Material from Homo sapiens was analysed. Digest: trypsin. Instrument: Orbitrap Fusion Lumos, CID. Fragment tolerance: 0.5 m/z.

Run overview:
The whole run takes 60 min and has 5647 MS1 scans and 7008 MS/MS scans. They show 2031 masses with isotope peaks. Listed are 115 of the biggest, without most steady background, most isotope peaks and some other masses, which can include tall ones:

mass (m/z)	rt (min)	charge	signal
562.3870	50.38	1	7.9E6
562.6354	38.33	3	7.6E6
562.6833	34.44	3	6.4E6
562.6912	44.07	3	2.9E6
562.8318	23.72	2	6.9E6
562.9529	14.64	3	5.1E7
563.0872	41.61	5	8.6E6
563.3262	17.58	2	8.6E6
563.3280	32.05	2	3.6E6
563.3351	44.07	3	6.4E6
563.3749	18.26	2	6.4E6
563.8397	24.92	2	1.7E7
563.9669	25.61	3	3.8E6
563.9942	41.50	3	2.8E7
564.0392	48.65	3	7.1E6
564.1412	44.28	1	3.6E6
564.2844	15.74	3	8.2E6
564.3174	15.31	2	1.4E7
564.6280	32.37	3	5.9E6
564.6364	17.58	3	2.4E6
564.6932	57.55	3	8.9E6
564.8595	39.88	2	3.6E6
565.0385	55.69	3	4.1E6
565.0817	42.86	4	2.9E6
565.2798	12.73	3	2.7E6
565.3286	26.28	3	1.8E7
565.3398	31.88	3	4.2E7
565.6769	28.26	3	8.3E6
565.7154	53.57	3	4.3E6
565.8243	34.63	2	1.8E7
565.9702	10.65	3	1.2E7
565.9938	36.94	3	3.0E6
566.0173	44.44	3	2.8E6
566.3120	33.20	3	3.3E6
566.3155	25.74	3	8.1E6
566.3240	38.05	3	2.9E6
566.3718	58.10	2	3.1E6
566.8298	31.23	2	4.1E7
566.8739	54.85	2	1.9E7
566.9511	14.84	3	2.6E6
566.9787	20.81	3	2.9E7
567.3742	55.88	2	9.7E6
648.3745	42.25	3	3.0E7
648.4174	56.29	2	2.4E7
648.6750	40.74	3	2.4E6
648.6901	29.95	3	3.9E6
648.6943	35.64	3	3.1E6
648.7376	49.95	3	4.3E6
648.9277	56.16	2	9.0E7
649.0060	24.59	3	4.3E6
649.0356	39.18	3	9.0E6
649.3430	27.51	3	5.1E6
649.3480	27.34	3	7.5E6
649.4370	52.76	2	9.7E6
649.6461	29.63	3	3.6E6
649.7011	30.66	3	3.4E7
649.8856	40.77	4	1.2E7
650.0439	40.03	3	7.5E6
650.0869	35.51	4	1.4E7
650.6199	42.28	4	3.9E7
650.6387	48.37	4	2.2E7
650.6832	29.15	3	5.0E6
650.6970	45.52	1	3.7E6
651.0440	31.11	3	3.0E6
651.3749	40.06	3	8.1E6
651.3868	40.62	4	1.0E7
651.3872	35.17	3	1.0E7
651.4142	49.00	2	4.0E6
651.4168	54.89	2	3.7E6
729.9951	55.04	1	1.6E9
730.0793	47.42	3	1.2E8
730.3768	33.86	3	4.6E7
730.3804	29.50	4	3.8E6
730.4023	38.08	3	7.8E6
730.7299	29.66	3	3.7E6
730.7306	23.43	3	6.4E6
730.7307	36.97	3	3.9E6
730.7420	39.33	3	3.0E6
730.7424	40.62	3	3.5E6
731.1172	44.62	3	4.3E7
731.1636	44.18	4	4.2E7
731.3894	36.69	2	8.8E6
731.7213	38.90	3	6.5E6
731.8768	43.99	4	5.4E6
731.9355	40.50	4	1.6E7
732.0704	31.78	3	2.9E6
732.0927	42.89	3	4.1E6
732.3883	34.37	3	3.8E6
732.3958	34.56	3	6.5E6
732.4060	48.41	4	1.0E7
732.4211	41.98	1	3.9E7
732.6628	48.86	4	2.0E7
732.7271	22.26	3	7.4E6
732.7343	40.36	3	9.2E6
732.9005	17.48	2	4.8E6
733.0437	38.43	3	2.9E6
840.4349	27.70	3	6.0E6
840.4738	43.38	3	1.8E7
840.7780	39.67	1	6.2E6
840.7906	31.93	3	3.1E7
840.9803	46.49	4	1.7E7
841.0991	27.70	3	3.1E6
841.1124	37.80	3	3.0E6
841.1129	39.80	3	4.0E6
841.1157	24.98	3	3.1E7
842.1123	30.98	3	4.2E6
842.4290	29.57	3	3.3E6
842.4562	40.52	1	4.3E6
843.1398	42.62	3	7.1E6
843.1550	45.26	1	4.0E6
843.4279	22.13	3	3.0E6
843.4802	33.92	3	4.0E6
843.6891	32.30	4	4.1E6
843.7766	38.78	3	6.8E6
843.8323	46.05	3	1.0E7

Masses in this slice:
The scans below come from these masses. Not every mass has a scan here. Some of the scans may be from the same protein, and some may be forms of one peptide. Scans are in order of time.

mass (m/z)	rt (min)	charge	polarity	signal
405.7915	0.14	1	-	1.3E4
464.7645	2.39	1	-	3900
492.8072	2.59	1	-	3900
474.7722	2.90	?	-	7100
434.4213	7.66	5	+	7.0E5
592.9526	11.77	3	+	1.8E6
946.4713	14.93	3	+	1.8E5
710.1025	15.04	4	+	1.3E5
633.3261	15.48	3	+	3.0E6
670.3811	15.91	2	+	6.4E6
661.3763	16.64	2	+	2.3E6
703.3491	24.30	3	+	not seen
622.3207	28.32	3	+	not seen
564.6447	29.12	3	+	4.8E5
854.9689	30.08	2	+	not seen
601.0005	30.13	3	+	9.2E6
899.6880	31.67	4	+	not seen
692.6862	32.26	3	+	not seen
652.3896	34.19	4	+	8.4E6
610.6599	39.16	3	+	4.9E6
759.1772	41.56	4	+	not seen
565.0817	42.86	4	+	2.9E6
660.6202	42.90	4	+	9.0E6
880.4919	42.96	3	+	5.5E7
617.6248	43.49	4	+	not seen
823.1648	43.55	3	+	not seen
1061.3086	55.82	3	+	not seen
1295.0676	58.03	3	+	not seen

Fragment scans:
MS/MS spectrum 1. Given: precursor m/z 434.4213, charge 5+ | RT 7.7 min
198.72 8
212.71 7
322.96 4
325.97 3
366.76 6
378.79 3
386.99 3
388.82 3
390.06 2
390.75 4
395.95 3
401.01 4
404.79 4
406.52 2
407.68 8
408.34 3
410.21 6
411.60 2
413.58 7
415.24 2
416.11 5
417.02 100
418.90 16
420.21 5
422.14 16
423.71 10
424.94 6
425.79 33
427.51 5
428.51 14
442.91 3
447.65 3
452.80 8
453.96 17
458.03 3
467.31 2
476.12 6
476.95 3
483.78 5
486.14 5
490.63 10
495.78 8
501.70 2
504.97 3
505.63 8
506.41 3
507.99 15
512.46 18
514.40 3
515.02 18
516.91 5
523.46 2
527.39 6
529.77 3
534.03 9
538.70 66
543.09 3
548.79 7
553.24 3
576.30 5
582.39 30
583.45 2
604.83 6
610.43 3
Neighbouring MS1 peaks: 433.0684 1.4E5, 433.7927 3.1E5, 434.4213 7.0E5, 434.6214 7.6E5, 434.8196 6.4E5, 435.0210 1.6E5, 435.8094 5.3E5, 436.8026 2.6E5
What it could be: no reliable match

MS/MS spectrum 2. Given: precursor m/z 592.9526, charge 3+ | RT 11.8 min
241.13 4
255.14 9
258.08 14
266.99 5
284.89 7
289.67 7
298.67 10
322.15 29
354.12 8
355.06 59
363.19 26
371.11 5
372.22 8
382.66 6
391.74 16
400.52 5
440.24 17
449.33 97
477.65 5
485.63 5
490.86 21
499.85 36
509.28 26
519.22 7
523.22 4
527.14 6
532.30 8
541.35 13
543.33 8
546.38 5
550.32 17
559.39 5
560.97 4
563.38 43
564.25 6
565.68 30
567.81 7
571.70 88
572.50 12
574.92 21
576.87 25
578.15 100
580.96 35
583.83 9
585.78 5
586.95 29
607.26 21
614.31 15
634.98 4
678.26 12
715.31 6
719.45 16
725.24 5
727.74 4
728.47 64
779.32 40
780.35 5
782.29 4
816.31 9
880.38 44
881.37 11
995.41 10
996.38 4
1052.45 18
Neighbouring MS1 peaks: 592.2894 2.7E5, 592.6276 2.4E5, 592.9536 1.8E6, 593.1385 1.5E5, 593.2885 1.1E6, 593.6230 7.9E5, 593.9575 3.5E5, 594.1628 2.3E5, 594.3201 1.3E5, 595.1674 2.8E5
What it could be:
- (tmt)-AAHSEGN(deam)TTAGLDM(ox)R, probability 0.99
What each peak is: 255.14 b_3^2+ | 298.67 b_4^2+ | 322.15 y_2 | 354.12 b_2-H2O or b_5-H2O^2+ | 363.19 b_5^2+ | 372.22 b_2 | 391.74 b_6^2+ | 440.24 b_7-H2O^2+ | 449.33 b_7^2+ | 490.86 b_8-H2O^2+ | 499.85 b_8^2+ | 509.28 b_3 | 532.30 y_4-H2O | 541.35 b_9-H2O^2+ | 550.32 y_4 or b_9^2+ | 576.87 b_10-H2O^2+ | 585.78 b_10^2+ | 586.95 prec-H2O^3+ | 607.26 y_5 | 614.31 b_11^2+ | 634.98 y_12^2+ | 678.26 y_6 | 719.45 b_13-H2O^2+ | 725.24 b_5 | 728.47 b_13^2+ | 779.32 y_7 | 780.35 y_7 M+1 | 782.29 b_6 | 880.38 y_8 | 881.37 y_8 M+1 | 995.41 y_9 | 996.38 y_9 M+1 | 1052.45 y_10

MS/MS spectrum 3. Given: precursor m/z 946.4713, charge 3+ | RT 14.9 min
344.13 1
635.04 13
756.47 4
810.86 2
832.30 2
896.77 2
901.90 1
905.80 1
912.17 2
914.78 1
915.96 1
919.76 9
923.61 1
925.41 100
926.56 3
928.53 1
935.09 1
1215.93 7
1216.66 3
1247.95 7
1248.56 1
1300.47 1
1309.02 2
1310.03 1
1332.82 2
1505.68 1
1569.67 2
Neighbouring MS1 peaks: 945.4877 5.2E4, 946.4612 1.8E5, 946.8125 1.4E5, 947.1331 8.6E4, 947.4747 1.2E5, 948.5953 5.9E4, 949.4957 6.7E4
What it could be:
- (tmt)-NPPVQGEVM(ox)EGADNQGAGEQGRPVR, probability 0.50
- something unlisted, probability 0.50
What each peak is: 635.04 y_12^2+ | 756.47 y_15^2+ | 1247.95 y_24^2+ | 1569.67 b_13

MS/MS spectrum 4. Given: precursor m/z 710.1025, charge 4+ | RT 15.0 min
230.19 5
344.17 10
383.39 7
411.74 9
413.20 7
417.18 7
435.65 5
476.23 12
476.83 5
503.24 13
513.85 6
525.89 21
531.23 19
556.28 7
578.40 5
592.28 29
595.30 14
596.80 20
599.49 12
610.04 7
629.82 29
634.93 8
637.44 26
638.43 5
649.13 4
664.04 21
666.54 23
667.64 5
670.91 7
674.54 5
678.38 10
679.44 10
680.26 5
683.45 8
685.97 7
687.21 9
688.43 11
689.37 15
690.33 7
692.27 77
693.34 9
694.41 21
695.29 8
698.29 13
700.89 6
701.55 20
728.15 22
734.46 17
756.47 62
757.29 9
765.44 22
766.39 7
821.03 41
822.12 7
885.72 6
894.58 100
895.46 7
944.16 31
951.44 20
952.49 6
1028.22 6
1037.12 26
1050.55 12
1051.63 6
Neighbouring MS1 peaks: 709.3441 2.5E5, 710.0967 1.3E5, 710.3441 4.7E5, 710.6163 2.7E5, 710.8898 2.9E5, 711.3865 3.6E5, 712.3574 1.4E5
What it could be:
- (tmt)-NPPVQGEVM(ox)EGADNQGAGEQGRPVR, probability 0.99
What each peak is: 344.17 b_1 | 413.20 a_2 | 513.85 y_10^2+ | 596.80 y_17^3+ | 599.49 b_9^2+ | 629.82 y_18^3+ | 634.93 y_12^2+ | 637.44 b_4 | 638.43 b_4 M+1 | 664.04 b_10^2+ | 692.27 y_13^2+ | 694.41 y_6-H2O | 695.29 y_6-H2O M+1 | 728.15 y_14^2+ or b_12^2+ | 734.46 y_21^3+ | 756.47 y_15^2+ | 765.44 b_5 | 766.39 b_5 M+1 | 821.03 y_16^2+ | 894.58 y_17^2+ | 944.16 y_18^2+ | 951.44 b_7 | 1037.12 y_20^2+ | 1050.55 b_8 | 1051.63 b_8 M+1

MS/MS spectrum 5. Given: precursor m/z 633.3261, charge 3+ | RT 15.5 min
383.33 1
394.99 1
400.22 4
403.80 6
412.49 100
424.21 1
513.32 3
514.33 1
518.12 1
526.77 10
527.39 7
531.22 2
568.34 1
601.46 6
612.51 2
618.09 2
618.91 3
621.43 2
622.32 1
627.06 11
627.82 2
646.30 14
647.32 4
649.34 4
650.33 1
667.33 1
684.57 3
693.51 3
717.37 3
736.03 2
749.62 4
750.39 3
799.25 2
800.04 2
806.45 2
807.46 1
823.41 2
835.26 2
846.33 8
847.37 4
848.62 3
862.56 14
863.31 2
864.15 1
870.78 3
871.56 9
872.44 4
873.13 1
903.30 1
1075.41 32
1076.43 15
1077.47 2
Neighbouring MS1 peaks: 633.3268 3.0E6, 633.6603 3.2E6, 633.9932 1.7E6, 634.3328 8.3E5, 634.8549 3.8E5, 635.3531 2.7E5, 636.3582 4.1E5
What it could be:
- (tmt)-ATEDAEGGDGPRLPQR, probability 0.99
What each peak is: 400.22 y_3 | 412.49 y_7^2+ or y_12-H2O^3+ | 526.77 y_10^2+ | 531.22 b_3 | 627.06 y_12^2+ | 646.30 b_4 | 647.32 b_4 M+1 | 693.51 b_12^2+ | 717.37 b_5 | 846.33 b_6 | 847.37 b_6 M+1 | 862.56 b_15^2+ | 1075.41 b_9 | 1076.43 b_9 M+1

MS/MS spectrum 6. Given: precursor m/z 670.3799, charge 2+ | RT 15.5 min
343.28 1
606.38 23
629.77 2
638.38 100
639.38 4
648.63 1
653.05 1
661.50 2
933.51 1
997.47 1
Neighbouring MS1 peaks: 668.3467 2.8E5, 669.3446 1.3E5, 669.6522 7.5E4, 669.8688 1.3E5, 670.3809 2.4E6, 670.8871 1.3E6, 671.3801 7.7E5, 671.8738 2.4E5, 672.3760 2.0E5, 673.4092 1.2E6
What it could be:
- (tmt)-IVM(ox)NM(ox)NK(tmt), probability 0.60
- something unlisted, probability 0.40
What each peak is: 343.28 b_1

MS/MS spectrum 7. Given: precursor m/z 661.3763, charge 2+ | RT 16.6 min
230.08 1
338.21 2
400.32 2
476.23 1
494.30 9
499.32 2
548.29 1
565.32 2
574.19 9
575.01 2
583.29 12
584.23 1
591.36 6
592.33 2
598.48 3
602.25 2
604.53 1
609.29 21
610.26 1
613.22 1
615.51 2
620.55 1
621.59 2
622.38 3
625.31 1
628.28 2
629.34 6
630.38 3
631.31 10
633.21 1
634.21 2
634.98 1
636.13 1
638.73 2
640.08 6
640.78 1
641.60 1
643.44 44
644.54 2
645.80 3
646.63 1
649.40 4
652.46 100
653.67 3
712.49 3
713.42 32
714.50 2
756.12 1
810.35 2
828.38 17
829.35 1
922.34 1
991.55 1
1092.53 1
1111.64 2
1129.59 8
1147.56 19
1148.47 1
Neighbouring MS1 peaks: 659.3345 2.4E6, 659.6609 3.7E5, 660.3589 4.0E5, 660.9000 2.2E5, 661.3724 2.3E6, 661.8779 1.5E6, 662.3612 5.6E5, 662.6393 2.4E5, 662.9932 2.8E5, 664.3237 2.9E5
What it could be:
- (tmt)-AVVVDDYRR, probability 0.99
What each peak is: 494.30 y_3 | 499.32 b_3 | 574.19 b_8^2+ | 591.36 y_4-H2O | 598.48 b_4 | 609.29 y_4 | 610.26 y_4 M+1 | 652.46 prec-H2O^2+ | 713.42 b_5 | 714.50 b_5 M+1 | 828.38 b_6 | 829.35 b_6 M+1 | 1129.59 b_8-H2O | 1147.56 b_8 | 1148.47 b_8 M+1

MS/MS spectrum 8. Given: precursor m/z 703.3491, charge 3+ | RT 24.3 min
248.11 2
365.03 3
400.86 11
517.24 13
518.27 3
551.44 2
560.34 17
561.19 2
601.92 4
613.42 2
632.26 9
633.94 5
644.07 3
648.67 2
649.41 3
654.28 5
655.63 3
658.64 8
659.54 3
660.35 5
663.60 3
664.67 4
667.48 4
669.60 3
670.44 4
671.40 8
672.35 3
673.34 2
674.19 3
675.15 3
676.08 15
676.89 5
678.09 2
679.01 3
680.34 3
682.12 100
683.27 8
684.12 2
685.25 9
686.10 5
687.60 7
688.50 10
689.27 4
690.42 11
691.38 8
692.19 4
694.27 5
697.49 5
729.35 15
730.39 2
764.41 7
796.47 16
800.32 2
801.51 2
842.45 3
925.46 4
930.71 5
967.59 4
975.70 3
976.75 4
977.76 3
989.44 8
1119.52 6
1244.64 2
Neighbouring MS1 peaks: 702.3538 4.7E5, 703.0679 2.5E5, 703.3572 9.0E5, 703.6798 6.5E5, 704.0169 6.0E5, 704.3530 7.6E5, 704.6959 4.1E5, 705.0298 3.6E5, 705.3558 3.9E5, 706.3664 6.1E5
What it could be:
- (tmt)-LRGEDTW(diox)M(ox)LPDVNER, probability 0.85
- something unlisted, probability 0.15
What each peak is: 400.86 b_5^2+ | 517.24 y_4 | 518.27 y_4 M+1 | 560.34 b_7^2+ | 632.26 y_5 | 633.94 b_8^2+ | 682.12 b_9-NH3^2+ | 685.25 b_4 | 686.10 b_4 M+1 | 690.42 b_9^2+ | 729.35 y_6 | 730.39 y_6 M+1 | 796.47 b_11^2+ or y_13-H2O^2+ | 800.32 b_5 | 842.45 y_7 | 967.59 b_14^2+ | 989.44 y_8 | 1119.52 b_7

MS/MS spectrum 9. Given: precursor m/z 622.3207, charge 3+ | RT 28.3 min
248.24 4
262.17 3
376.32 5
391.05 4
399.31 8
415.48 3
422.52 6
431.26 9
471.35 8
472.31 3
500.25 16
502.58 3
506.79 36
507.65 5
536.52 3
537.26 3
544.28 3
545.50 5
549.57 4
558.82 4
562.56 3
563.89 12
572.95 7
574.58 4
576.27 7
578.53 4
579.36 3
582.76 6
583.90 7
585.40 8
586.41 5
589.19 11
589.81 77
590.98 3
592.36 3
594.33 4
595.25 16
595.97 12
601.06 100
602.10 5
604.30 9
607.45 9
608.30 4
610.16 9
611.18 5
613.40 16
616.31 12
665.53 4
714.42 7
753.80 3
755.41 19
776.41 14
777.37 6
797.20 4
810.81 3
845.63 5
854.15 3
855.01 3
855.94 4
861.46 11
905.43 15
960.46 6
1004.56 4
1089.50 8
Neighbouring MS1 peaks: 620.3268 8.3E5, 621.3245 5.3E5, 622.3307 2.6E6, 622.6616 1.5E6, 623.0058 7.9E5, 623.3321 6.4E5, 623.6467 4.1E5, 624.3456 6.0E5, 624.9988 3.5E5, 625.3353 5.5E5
What it could be:
- (tmt)-AGLNEM(ox)VEYITHSR, probability 0.99
What each peak is: 262.17 y_2 | 399.31 y_3 | 431.26 b_6^2+ | 471.35 b_3 | 500.25 y_4 | 576.27 y_9^2+ | 585.40 b_4 | 613.40 y_5 | 616.31 prec-H2O^3+ | 714.42 b_5 | 776.41 y_6 | 777.37 y_6 M+1 | 861.46 b_6 | 905.43 y_7 | 960.46 b_7 | 1004.56 y_8 | 1089.50 b_8

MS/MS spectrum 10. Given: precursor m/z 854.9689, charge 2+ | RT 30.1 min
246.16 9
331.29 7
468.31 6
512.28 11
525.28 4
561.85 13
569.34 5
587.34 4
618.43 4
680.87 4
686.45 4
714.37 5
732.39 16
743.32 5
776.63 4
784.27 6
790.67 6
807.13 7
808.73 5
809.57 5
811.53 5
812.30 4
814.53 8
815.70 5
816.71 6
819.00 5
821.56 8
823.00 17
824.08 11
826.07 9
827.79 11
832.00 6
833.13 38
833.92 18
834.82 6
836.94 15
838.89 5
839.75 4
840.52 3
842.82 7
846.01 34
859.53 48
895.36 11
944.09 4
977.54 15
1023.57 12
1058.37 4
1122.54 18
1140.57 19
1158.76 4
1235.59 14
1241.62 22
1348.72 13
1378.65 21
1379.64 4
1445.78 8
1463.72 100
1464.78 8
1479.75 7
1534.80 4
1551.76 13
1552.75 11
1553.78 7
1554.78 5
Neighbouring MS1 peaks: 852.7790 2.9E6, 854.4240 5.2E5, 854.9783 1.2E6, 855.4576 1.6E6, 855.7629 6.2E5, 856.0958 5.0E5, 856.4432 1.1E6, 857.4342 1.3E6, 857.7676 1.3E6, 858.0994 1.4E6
What it could be:
- (tmt)-THTYYQVLIDAR, probability 0.99
What each peak is: 246.16 y_2 | 331.29 b_1 | 468.31 b_2 | 512.28 b_6^2+ | 561.85 b_7^2+ or y_9-H2O^2+ | 587.34 y_5 | 680.87 y_11-H2O^2+ | 686.45 y_6 | 714.37 b_4-H2O | 732.39 b_4 | 814.53 y_7 | 815.70 y_7 M+1 | 846.01 prec-H2O^2+ | 895.36 b_5 | 977.54 y_8 | 1023.57 b_6 | 1122.54 b_7 | 1140.57 y_9 | 1235.59 b_8 | 1241.62 y_10 | 1348.72 b_9 | 1378.65 y_11 | 1379.64 y_11 M+1 | 1445.78 b_10-H2O | 1463.72 b_10 | 1464.78 b_10 M+1 | 1534.80 b_11

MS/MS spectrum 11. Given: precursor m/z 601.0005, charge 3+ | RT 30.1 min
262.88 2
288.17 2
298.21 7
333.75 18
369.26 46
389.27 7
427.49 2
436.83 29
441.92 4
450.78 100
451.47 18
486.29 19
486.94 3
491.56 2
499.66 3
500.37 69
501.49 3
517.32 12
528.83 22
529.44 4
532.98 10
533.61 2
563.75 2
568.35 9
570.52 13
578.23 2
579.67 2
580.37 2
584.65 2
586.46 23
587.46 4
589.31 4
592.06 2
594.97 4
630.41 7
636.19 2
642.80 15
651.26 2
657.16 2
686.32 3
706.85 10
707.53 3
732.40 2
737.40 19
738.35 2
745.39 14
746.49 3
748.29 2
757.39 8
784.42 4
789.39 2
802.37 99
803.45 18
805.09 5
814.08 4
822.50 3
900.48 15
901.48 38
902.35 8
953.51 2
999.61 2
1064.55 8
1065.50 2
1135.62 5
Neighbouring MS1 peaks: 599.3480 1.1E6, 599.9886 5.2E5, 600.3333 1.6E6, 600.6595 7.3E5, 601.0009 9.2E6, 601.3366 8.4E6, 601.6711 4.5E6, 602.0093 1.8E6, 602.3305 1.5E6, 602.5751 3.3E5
What it could be:
- (tmt)-LHDAAYVGDLQTLR, probability 0.99
What each peak is: 288.17 y_2 | 298.21 b_3^2+ | 333.75 b_4^2+ | 369.26 b_5^2+ | 389.27 y_3 | 450.78 b_6^2+ | 451.47 y_8^2+ | 500.37 b_7^2+ | 517.32 y_4 | 528.83 b_8^2+ | 532.98 y_9^2+ | 568.35 y_10^2+ | 586.46 b_9^2+ | 630.41 y_5 | 642.80 b_10^2+ | 706.85 b_11^2+ | 737.40 b_5 | 738.35 b_5 M+1 | 745.39 y_6 | 746.49 y_6 M+1 | 757.39 b_12^2+ | 784.42 y_7-H2O | 802.37 y_7 | 803.45 y_7 M+1 | 814.08 b_13^2+ | 900.48 b_6 | 901.48 y_8 | 902.35 y_8 M+1 | 999.61 b_7 | 1064.55 y_9 | 1065.50 y_9 M+1 | 1135.62 y_10

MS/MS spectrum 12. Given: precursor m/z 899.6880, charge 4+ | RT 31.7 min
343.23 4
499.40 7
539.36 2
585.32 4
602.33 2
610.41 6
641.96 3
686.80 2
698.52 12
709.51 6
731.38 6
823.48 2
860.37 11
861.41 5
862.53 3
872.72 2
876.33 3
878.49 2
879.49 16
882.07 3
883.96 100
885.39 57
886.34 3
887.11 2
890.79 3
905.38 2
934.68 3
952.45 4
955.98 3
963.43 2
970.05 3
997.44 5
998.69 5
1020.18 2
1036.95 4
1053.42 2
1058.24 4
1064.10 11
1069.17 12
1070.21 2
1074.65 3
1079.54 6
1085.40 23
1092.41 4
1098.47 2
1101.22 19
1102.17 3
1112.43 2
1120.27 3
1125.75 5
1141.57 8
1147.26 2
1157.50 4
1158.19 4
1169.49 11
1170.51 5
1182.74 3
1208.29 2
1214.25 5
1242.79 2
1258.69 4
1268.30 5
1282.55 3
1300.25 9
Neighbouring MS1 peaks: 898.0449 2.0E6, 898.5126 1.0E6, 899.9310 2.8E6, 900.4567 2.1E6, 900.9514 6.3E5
What it could be:
- (tmt)-LPVAVNEQTGNGERDEM(ox)DLLGDHEENLAER, probability 0.99
What each peak is: 343.23 b_1 | 539.36 b_3 | 602.33 y_5 | 610.41 b_4 | 698.52 y_12^2+ | 709.51 b_5 | 731.38 y_6 | 823.48 b_6 | 860.37 y_7 | 861.41 y_7 M+1 | 885.39 y_15-H2O^2+ or y_15-NH3^2+ | 970.05 b_16^2+ | 997.44 y_8 | 1101.22 b_18^2+ | 1112.43 y_9 | 1169.49 y_10 | 1214.25 b_20^2+ | 1258.69 y_22^2+ | 1282.55 y_11 | 1300.25 b_22^2+

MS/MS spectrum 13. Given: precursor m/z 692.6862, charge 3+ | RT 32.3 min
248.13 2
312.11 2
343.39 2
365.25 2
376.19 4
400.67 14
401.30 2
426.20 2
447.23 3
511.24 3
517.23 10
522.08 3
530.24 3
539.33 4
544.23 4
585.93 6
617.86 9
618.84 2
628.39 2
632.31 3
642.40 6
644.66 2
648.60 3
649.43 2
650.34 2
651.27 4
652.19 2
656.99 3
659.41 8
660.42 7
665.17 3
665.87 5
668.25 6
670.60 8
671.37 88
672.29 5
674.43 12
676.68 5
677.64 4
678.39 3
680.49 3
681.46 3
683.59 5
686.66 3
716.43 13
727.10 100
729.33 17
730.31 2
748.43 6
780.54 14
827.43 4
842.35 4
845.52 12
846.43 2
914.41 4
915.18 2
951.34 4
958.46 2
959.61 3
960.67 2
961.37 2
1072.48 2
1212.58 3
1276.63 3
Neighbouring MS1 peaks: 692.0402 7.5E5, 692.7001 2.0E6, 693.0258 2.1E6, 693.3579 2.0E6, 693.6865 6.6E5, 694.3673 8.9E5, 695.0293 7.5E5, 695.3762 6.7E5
Compared with scan 8, this peptide measures about 31.99 Da lighter. The peaks in common include that scan's b_5^2+, y_4, y_5, y_6 and y_7. Moved by the same mass, divided by the ion's charge: scan 8's b_7^2+ to 544.23, b_8^2+ to 617.86, b_9^2+ to 674.43.
What it could be:
- (tmt)-LRGEDTWM(ox)LPDVNER, probability 0.99
What each peak is: 400.67 b_5^2+ | 517.23 y_4 | 539.33 b_3-NH3 | 544.23 b_7^2+ | 617.86 b_8^2+ | 632.31 y_5 | 674.43 b_9^2+ | 729.33 y_6 | 730.31 y_6 M+1 | 780.54 b_11^2+ or y_13-H2O^2+ | 842.35 y_7 | 1276.63 y_10

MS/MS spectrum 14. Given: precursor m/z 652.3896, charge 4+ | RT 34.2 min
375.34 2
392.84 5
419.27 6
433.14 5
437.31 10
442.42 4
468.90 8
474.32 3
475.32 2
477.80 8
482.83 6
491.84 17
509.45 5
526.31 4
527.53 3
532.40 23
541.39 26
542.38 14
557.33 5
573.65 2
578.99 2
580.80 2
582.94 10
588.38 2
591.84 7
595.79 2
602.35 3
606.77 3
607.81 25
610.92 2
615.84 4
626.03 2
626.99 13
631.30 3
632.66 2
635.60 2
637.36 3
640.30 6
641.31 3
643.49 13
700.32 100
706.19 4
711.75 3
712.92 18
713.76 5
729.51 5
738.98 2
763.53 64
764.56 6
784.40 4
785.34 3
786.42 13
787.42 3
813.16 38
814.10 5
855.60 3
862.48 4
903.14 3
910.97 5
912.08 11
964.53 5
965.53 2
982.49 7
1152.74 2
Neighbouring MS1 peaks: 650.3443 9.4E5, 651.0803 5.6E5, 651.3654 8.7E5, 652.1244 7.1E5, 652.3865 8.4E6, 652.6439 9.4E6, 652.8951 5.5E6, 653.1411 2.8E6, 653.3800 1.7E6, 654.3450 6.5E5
What it could be:
- (tmt)-TLLGDGPVVTDPK(tmt)APNVVVTR, probability 0.99
What each peak is: 437.31 y_10^3+ | 474.32 y_4 | 491.84 b_8^2+ | 541.39 b_9^2+ | 557.33 b_3 | 582.94 b_10-H2O^2+ | 607.81 y_15^3+ | 626.99 y_16^3+ | 712.92 y_11^2+ | 729.51 b_5 | 763.53 y_12^2+ | 784.40 y_7 | 785.34 y_7 M+1 | 786.42 b_6 | 787.42 b_6 M+1 | 813.16 y_13^2+ | 855.60 y_8 | 862.48 y_14^2+ | 912.08 b_14^2+ | 964.53 b_8-H2O | 965.53 b_8-H2O M+1 | 982.49 b_8

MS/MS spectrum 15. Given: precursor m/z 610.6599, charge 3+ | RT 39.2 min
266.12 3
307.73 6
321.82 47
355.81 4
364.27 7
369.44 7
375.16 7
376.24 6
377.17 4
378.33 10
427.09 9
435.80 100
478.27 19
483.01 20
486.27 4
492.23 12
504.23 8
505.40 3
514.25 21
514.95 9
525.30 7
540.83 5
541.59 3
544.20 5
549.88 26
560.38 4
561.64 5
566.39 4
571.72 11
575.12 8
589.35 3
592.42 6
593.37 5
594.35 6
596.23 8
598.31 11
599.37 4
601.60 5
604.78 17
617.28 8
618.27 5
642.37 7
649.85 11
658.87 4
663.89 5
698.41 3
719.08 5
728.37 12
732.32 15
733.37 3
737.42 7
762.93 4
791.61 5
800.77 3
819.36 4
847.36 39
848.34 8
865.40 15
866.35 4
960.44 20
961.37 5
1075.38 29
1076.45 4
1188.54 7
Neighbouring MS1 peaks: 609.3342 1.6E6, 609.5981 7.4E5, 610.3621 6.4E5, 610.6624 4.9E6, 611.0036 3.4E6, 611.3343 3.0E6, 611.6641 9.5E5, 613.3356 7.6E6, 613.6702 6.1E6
What it could be:
- (tmt)-FHQLDIDDLQ(deam)SIR, probability 0.98
What each peak is: 321.82 b_3^2+ | 375.16 y_3 | 378.33 b_4^2+ | 435.80 b_5^2+ | 492.23 b_6^2+ | 504.23 y_4 | 505.40 y_4 M+1 | 514.25 b_2 | 549.88 b_7^2+ | 598.31 b_8-H2O^2+ | 604.78 prec-H2O^3+ | 617.28 y_5 | 642.37 b_3 | 649.85 y_11-H2O^2+ | 658.87 y_11^2+ | 663.89 b_9^2+ | 728.37 b_10^2+ | 732.32 y_6 | 733.37 y_6 M+1 | 737.42 b_4-H2O | 847.36 y_7 | 848.34 y_7 M+1 | 960.44 y_8 | 961.37 y_8 M+1 | 1075.38 y_9 | 1076.45 y_9 M+1 | 1188.54 y_10

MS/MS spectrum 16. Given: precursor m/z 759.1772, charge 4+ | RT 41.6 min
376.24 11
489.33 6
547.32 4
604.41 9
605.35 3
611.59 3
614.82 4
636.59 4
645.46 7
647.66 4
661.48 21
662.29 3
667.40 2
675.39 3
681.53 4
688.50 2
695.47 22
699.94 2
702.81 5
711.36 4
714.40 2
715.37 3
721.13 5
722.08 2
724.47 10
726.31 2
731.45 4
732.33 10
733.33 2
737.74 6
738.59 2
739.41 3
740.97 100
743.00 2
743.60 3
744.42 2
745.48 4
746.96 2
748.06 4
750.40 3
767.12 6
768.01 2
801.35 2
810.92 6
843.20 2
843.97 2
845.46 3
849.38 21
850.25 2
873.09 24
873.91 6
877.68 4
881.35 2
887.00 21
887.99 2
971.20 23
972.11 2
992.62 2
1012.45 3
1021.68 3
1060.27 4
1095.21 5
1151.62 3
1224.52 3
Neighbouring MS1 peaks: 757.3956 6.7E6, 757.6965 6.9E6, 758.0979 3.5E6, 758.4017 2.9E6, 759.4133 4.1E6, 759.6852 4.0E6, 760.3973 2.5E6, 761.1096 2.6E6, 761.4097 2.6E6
What it could be:
- (tmt)-VFGPTIVAHAVPNPDPVTM(ox)LQDIK(tmt), probability 0.99
What each peak is: 376.24 y_1 | 489.33 y_2 | 604.41 y_3 | 605.35 y_3 M+1 | 661.48 b_11^2+ | 715.37 y_4-NH3 | 731.45 b_5 | 732.33 y_4 | 733.33 y_4 M+1 | 845.46 y_5 | 873.09 b_15^2+ | 971.20 b_17^2+ | 992.62 y_6 | 1021.68 b_18^2+ | 1095.21 b_19^2+

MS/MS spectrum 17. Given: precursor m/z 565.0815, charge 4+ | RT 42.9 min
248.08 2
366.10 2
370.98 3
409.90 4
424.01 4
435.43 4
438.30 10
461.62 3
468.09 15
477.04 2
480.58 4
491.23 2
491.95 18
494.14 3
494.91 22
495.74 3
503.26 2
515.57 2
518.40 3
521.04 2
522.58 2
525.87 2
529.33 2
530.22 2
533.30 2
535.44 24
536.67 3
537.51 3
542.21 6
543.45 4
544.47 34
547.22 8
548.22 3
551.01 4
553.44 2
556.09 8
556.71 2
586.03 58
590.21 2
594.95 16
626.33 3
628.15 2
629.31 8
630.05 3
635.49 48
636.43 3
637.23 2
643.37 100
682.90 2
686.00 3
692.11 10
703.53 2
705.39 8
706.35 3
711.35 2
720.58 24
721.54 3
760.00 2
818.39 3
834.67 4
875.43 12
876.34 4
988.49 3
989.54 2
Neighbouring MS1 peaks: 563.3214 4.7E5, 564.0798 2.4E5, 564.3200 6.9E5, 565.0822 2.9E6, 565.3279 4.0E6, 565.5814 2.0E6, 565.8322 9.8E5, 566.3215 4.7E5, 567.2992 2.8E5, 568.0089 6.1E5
What it could be:
- (tmt)-NFVDIGIVTSIEINHK(tmt), probability 0.99
What each peak is: 438.30 b_6^2+ | 491.23 b_2 | 491.95 y_6^2+ | 494.91 b_7^2+ | 535.44 y_7^2+ or b_8-H2O^2+ | 544.47 b_8^2+ | 586.03 y_8^2+ | 594.95 b_9^2+ | 635.49 y_9^2+ | 692.11 y_10^2+ | 705.39 b_4 | 706.35 b_4 M+1 | 720.58 y_11^2+ | 818.39 b_5 | 834.67 y_13^2+ | 875.43 b_6 | 876.34 b_6 M+1 | 988.49 b_7 | 989.54 b_7 M+1

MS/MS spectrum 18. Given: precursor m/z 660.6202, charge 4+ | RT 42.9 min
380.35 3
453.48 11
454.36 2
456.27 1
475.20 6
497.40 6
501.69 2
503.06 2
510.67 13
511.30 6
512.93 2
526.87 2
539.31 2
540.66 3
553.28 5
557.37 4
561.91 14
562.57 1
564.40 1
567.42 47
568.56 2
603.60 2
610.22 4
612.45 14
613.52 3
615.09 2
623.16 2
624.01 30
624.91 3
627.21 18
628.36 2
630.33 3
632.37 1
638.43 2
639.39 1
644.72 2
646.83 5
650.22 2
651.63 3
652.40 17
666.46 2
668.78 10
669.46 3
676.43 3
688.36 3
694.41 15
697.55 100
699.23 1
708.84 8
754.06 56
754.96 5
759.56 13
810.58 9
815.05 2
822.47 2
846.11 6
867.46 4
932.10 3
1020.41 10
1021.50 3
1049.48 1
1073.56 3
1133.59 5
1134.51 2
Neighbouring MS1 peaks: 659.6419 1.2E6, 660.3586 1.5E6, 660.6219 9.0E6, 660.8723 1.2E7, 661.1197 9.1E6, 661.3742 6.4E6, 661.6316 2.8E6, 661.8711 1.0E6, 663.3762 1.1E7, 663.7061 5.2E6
What it could be:
- (tmt)-EGTIGDM(ox)AILGITESFQVK(tmt)R, probability 0.99
What each peak is: 380.35 y_4^2+ | 510.67 b_8^2+ | 561.91 y_7^2+ | 567.42 b_9^2+ | 612.45 b_4-H2O or y_8^2+ | 624.01 b_10^2+ | 630.33 b_4 | 652.40 b_11^2+ | 668.78 y_9^2+ | 697.55 y_10^2+ | 754.06 y_11^2+ | 759.56 y_4 | 810.58 y_12^2+ | 846.11 y_13^2+ | 867.46 b_15^2+ | 1020.41 b_8 | 1021.50 b_8 M+1 | 1133.59 b_9 | 1134.51 b_9 M+1

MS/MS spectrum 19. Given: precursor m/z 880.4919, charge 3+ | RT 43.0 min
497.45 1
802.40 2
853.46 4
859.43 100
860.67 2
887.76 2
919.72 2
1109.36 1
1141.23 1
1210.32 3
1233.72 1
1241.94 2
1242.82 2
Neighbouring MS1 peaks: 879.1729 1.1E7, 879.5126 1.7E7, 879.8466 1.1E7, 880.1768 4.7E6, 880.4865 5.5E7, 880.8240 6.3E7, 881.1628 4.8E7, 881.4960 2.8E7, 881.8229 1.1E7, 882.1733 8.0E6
What it could be:
- (tmt)-EGTIGDM(ox)AILGITESFQVK(tmt)R, probability 0.60
- something unlisted, probability 0.40
What each peak is: 802.40 b_6

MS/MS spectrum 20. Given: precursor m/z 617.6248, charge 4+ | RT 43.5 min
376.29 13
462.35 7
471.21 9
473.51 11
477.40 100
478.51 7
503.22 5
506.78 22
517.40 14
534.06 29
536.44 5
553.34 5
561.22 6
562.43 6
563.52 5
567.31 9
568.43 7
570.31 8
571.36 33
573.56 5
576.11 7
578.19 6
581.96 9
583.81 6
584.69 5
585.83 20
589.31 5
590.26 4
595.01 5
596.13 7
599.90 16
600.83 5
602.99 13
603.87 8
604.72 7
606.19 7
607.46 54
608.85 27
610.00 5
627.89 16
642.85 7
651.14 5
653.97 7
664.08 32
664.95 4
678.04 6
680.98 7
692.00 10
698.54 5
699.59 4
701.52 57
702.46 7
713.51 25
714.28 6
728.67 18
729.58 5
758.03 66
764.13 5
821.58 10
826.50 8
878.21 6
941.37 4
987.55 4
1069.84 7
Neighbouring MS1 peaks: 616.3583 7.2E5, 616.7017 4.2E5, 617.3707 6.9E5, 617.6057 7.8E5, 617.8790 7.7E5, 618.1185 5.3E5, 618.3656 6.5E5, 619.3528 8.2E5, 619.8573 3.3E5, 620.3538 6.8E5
What it could be:
- (tmt)-TSVPVLDAELFIPPK(tmt)INR, probability 0.99
What each peak is: 477.40 y_6^2+ | 506.78 b_8^2+ | 517.40 b_3 | 534.06 y_7^2+ | 571.36 b_9^2+ | 585.83 y_13^3+ | 607.46 y_8^2+ | 627.89 b_10^2+ | 664.08 y_9^2+ | 701.52 b_11^2+ | 713.51 b_5 | 728.67 y_10^2+ | 758.03 b_12^2+ | 764.13 y_11^2+ | 821.58 y_12^2+ | 826.50 b_6 | 878.21 y_13^2+

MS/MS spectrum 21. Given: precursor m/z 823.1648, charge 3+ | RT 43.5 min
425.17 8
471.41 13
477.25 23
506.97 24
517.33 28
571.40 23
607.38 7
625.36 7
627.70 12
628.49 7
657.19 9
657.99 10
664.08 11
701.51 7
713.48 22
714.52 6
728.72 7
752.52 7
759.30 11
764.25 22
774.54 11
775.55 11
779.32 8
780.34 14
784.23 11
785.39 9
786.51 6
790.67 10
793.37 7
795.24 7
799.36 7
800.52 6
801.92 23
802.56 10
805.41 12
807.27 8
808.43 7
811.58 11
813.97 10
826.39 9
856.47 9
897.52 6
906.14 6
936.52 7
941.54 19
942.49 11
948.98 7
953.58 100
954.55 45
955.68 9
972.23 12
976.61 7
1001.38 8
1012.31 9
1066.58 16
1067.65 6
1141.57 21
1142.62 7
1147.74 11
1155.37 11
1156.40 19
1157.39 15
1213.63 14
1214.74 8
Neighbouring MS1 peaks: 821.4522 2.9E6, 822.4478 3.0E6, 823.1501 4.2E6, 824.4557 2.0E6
The same neutral mass as scan 20, in a different charge state and at about the same time. Shared peaks include scan 20's b_3, b_5, b_9^2+, b_11^2+, y_6^2+, y_8^2+, y_9^2+ and y_11^2+.
What it could be:
- (tmt)-TSVPVLDAELFIPPK(tmt)INR, probability 0.99
What each peak is: 477.25 y_6^2+ | 517.33 b_3 | 571.40 b_9^2+ | 607.38 y_8^2+ | 664.08 y_9^2+ | 701.51 b_11^2+ | 713.48 b_5 | 714.52 b_5 M+1 | 764.25 y_11^2+ | 856.47 y_5 | 936.52 y_6-NH3 | 941.54 b_7 | 942.49 b_7 M+1 | 953.58 y_6 | 954.55 y_6 M+1 | 1066.58 y_7 | 1067.65 y_7 M+1 | 1141.57 b_9 | 1142.62 b_9 M+1 | 1213.63 y_8 | 1214.74 y_8 M+1

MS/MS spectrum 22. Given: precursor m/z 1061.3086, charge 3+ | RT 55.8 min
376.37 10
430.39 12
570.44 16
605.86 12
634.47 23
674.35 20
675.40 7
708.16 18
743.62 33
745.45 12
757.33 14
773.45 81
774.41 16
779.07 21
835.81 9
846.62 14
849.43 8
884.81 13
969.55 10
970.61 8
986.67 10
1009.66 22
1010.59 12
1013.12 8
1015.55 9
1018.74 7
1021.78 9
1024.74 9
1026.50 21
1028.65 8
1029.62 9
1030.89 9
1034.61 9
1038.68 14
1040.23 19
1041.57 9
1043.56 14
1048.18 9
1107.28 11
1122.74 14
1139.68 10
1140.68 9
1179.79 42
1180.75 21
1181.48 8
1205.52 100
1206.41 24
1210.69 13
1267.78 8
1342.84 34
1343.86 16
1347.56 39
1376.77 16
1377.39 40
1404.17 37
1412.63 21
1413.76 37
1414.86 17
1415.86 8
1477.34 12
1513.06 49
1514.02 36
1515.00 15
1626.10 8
What it could be:
- (tmt)-EAPFVPVGIAGFAAIVAYGLYK(tmt)LK(tmt), probability 0.99
What each peak is: 376.37 y_1 | 570.44 b_9^2+ | 605.86 b_10^2+ | 634.47 b_11^2+ | 674.35 b_4 | 675.40 b_4 M+1 | 708.16 b_12^2+ | 743.62 b_13^2+ | 745.45 a_5 | 773.45 b_5 | 774.41 b_5 M+1 | 779.07 b_14^2+ | 835.81 b_15^2+ | 846.62 y_3 | 884.81 y_12^2+ or b_16^2+ | 969.55 b_7 | 986.67 y_14^2+ | 1009.66 y_4 | 1010.59 y_4 M+1 | 1013.12 y_15-H2O^2+ | 1026.50 b_8 | 1030.89 b_19^2+ | 1107.28 y_17^2+ | 1122.74 y_5 | 1139.68 b_9 | 1140.68 b_9 M+1 | 1179.79 y_6 | 1180.75 y_6 M+1 | 1205.52 y_19^2+ | 1210.69 b_10 | 1267.78 b_11 | 1342.84 y_7 | 1343.86 y_7 M+1 | 1347.56 b_22^2+ | 1376.77 y_22^2+ | 1404.17 b_23^2+ | 1412.63 y_23^2+ | 1413.76 y_8 | 1513.06 y_9 | 1514.02 y_9 M+1 | 1626.10 y_10

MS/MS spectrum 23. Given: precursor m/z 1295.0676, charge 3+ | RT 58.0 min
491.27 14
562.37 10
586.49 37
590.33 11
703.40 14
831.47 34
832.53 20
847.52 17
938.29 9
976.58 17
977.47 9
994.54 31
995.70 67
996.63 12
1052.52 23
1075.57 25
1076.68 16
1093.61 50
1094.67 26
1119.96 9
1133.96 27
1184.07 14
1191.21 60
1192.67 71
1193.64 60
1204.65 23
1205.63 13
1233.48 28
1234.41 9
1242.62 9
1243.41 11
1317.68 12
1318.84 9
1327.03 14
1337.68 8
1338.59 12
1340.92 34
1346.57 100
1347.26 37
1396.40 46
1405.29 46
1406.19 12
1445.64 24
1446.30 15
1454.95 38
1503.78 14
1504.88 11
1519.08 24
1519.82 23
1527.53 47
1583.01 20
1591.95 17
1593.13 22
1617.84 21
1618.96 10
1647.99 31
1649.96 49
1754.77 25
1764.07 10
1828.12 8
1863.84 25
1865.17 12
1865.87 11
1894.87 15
What it could be:
- (tmt)-FNVLQYVVPEVK(tmt)DLYNWLEVEFNPLK(tmt), probability 0.99
What each peak is: 491.27 b_2 | 562.37 a_3 | 586.49 y_3 | 590.33 b_3 | 703.40 b_4 | 831.47 b_5 | 832.53 b_5 M+1 | 847.52 y_5 | 938.29 b_12^2+ | 976.58 y_6 | 994.54 b_6 | 995.70 b_13^2+ | 1052.52 b_14^2+ | 1075.57 y_7 | 1076.68 y_7 M+1 | 1093.61 b_7 | 1094.67 b_7 M+1 | 1133.96 b_15^2+ | 1184.07 y_15^2+ | 1192.67 b_8 | 1193.64 b_8 M+1 | 1204.65 y_8 | 1205.63 y_8 M+1 | 1233.48 y_16^2+ | 1317.68 y_9 | 1318.84 y_9 M+1 | 1346.57 y_18^2+ | 1503.78 y_10 | 1504.88 y_10 M+1 | 1519.08 b_21^2+ | 1617.84 y_11 | 1618.96 y_11 M+1 | 1754.77 b_25^2+

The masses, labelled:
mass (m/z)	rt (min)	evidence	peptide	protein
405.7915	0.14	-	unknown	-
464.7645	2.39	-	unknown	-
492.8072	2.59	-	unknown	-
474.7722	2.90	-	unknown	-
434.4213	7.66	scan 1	unknown	-
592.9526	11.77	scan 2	(tmt)-AAHSEGN(deam)TTAGLDM(ox)R	CCT2
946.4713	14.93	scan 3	(tmt)-NPPVQGEVM(ox)EGADNQGAGEQGRPVR (uncertain)	YBX1, if the peptide is right
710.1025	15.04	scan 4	(tmt)-NPPVQGEVM(ox)EGADNQGAGEQGRPVR	YBX1
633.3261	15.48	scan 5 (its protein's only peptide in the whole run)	(tmt)-ATEDAEGGDGPRLPQR	PNISR (rests on one peptide)
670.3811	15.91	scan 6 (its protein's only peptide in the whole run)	(tmt)-IVM(ox)NM(ox)NK(tmt) (uncertain)	HSD17B12, if the peptide is right (rests on one peptide)
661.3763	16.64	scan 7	(tmt)-AVVVDDYRR	WDR55
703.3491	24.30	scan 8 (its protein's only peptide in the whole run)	(tmt)-LRGEDTW(diox)M(ox)LPDVNER	CWF19L2 (rests on one peptide)
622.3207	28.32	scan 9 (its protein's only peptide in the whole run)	(tmt)-AGLNEM(ox)VEYITHSR	PPP2R5D (rests on one peptide)
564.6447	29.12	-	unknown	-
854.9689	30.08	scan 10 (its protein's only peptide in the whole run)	(tmt)-THTYYQVLIDAR	POLDIP2 (rests on one peptide)
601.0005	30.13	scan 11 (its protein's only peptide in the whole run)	(tmt)-LHDAAYVGDLQTLR	ASB1 (rests on one peptide)
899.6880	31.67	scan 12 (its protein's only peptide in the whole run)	(tmt)-LPVAVNEQTGNGERDEM(ox)DLLGDHEENLAER	PATL1 (rests on one peptide)
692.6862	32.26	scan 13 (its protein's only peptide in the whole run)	(tmt)-LRGEDTWM(ox)LPDVNER	CWF19L2 (rests on one peptide)
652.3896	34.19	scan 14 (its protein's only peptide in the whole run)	(tmt)-TLLGDGPVVTDPK(tmt)APNVVVTR	ARHGDIB (rests on one peptide)
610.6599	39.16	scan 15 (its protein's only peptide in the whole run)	(tmt)-FHQLDIDDLQ(deam)SIR	CBR1 (or a close relative) (rests on one peptide)
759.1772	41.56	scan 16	(tmt)-VFGPTIVAHAVPNPDPVTM(ox)LQDIK(tmt)	RACGAP1
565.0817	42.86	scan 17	(tmt)-NFVDIGIVTSIEINHK(tmt)	EIF5B
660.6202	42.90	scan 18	(tmt)-EGTIGDM(ox)AILGITESFQVK(tmt)R	CCT2
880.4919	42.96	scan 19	(tmt)-EGTIGDM(ox)AILGITESFQVK(tmt)R (uncertain)	CCT2, if the peptide is right
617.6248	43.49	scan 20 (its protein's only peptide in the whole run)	(tmt)-TSVPVLDAELFIPPK(tmt)INR	ELP1 (rests on one peptide)
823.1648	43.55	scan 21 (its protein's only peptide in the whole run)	(tmt)-TSVPVLDAELFIPPK(tmt)INR	ELP1 (rests on one peptide)
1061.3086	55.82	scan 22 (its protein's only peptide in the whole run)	(tmt)-EAPFVPVGIAGFAAIVAYGLYK(tmt)LK(tmt)	HIGD1A (rests on one peptide)
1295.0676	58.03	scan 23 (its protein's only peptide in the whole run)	(tmt)-FNVLQYVVPEVK(tmt)DLYNWLEVEFNPLK(tmt)	EIF3A (rests on one peptide)

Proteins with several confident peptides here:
- Scans 2 and 18: 2 peptides of T-complex protein 1 subunit beta (CCT2, P78371). These scans cover residues 467-501 of its 535 residues. Scan 19 may belong here too.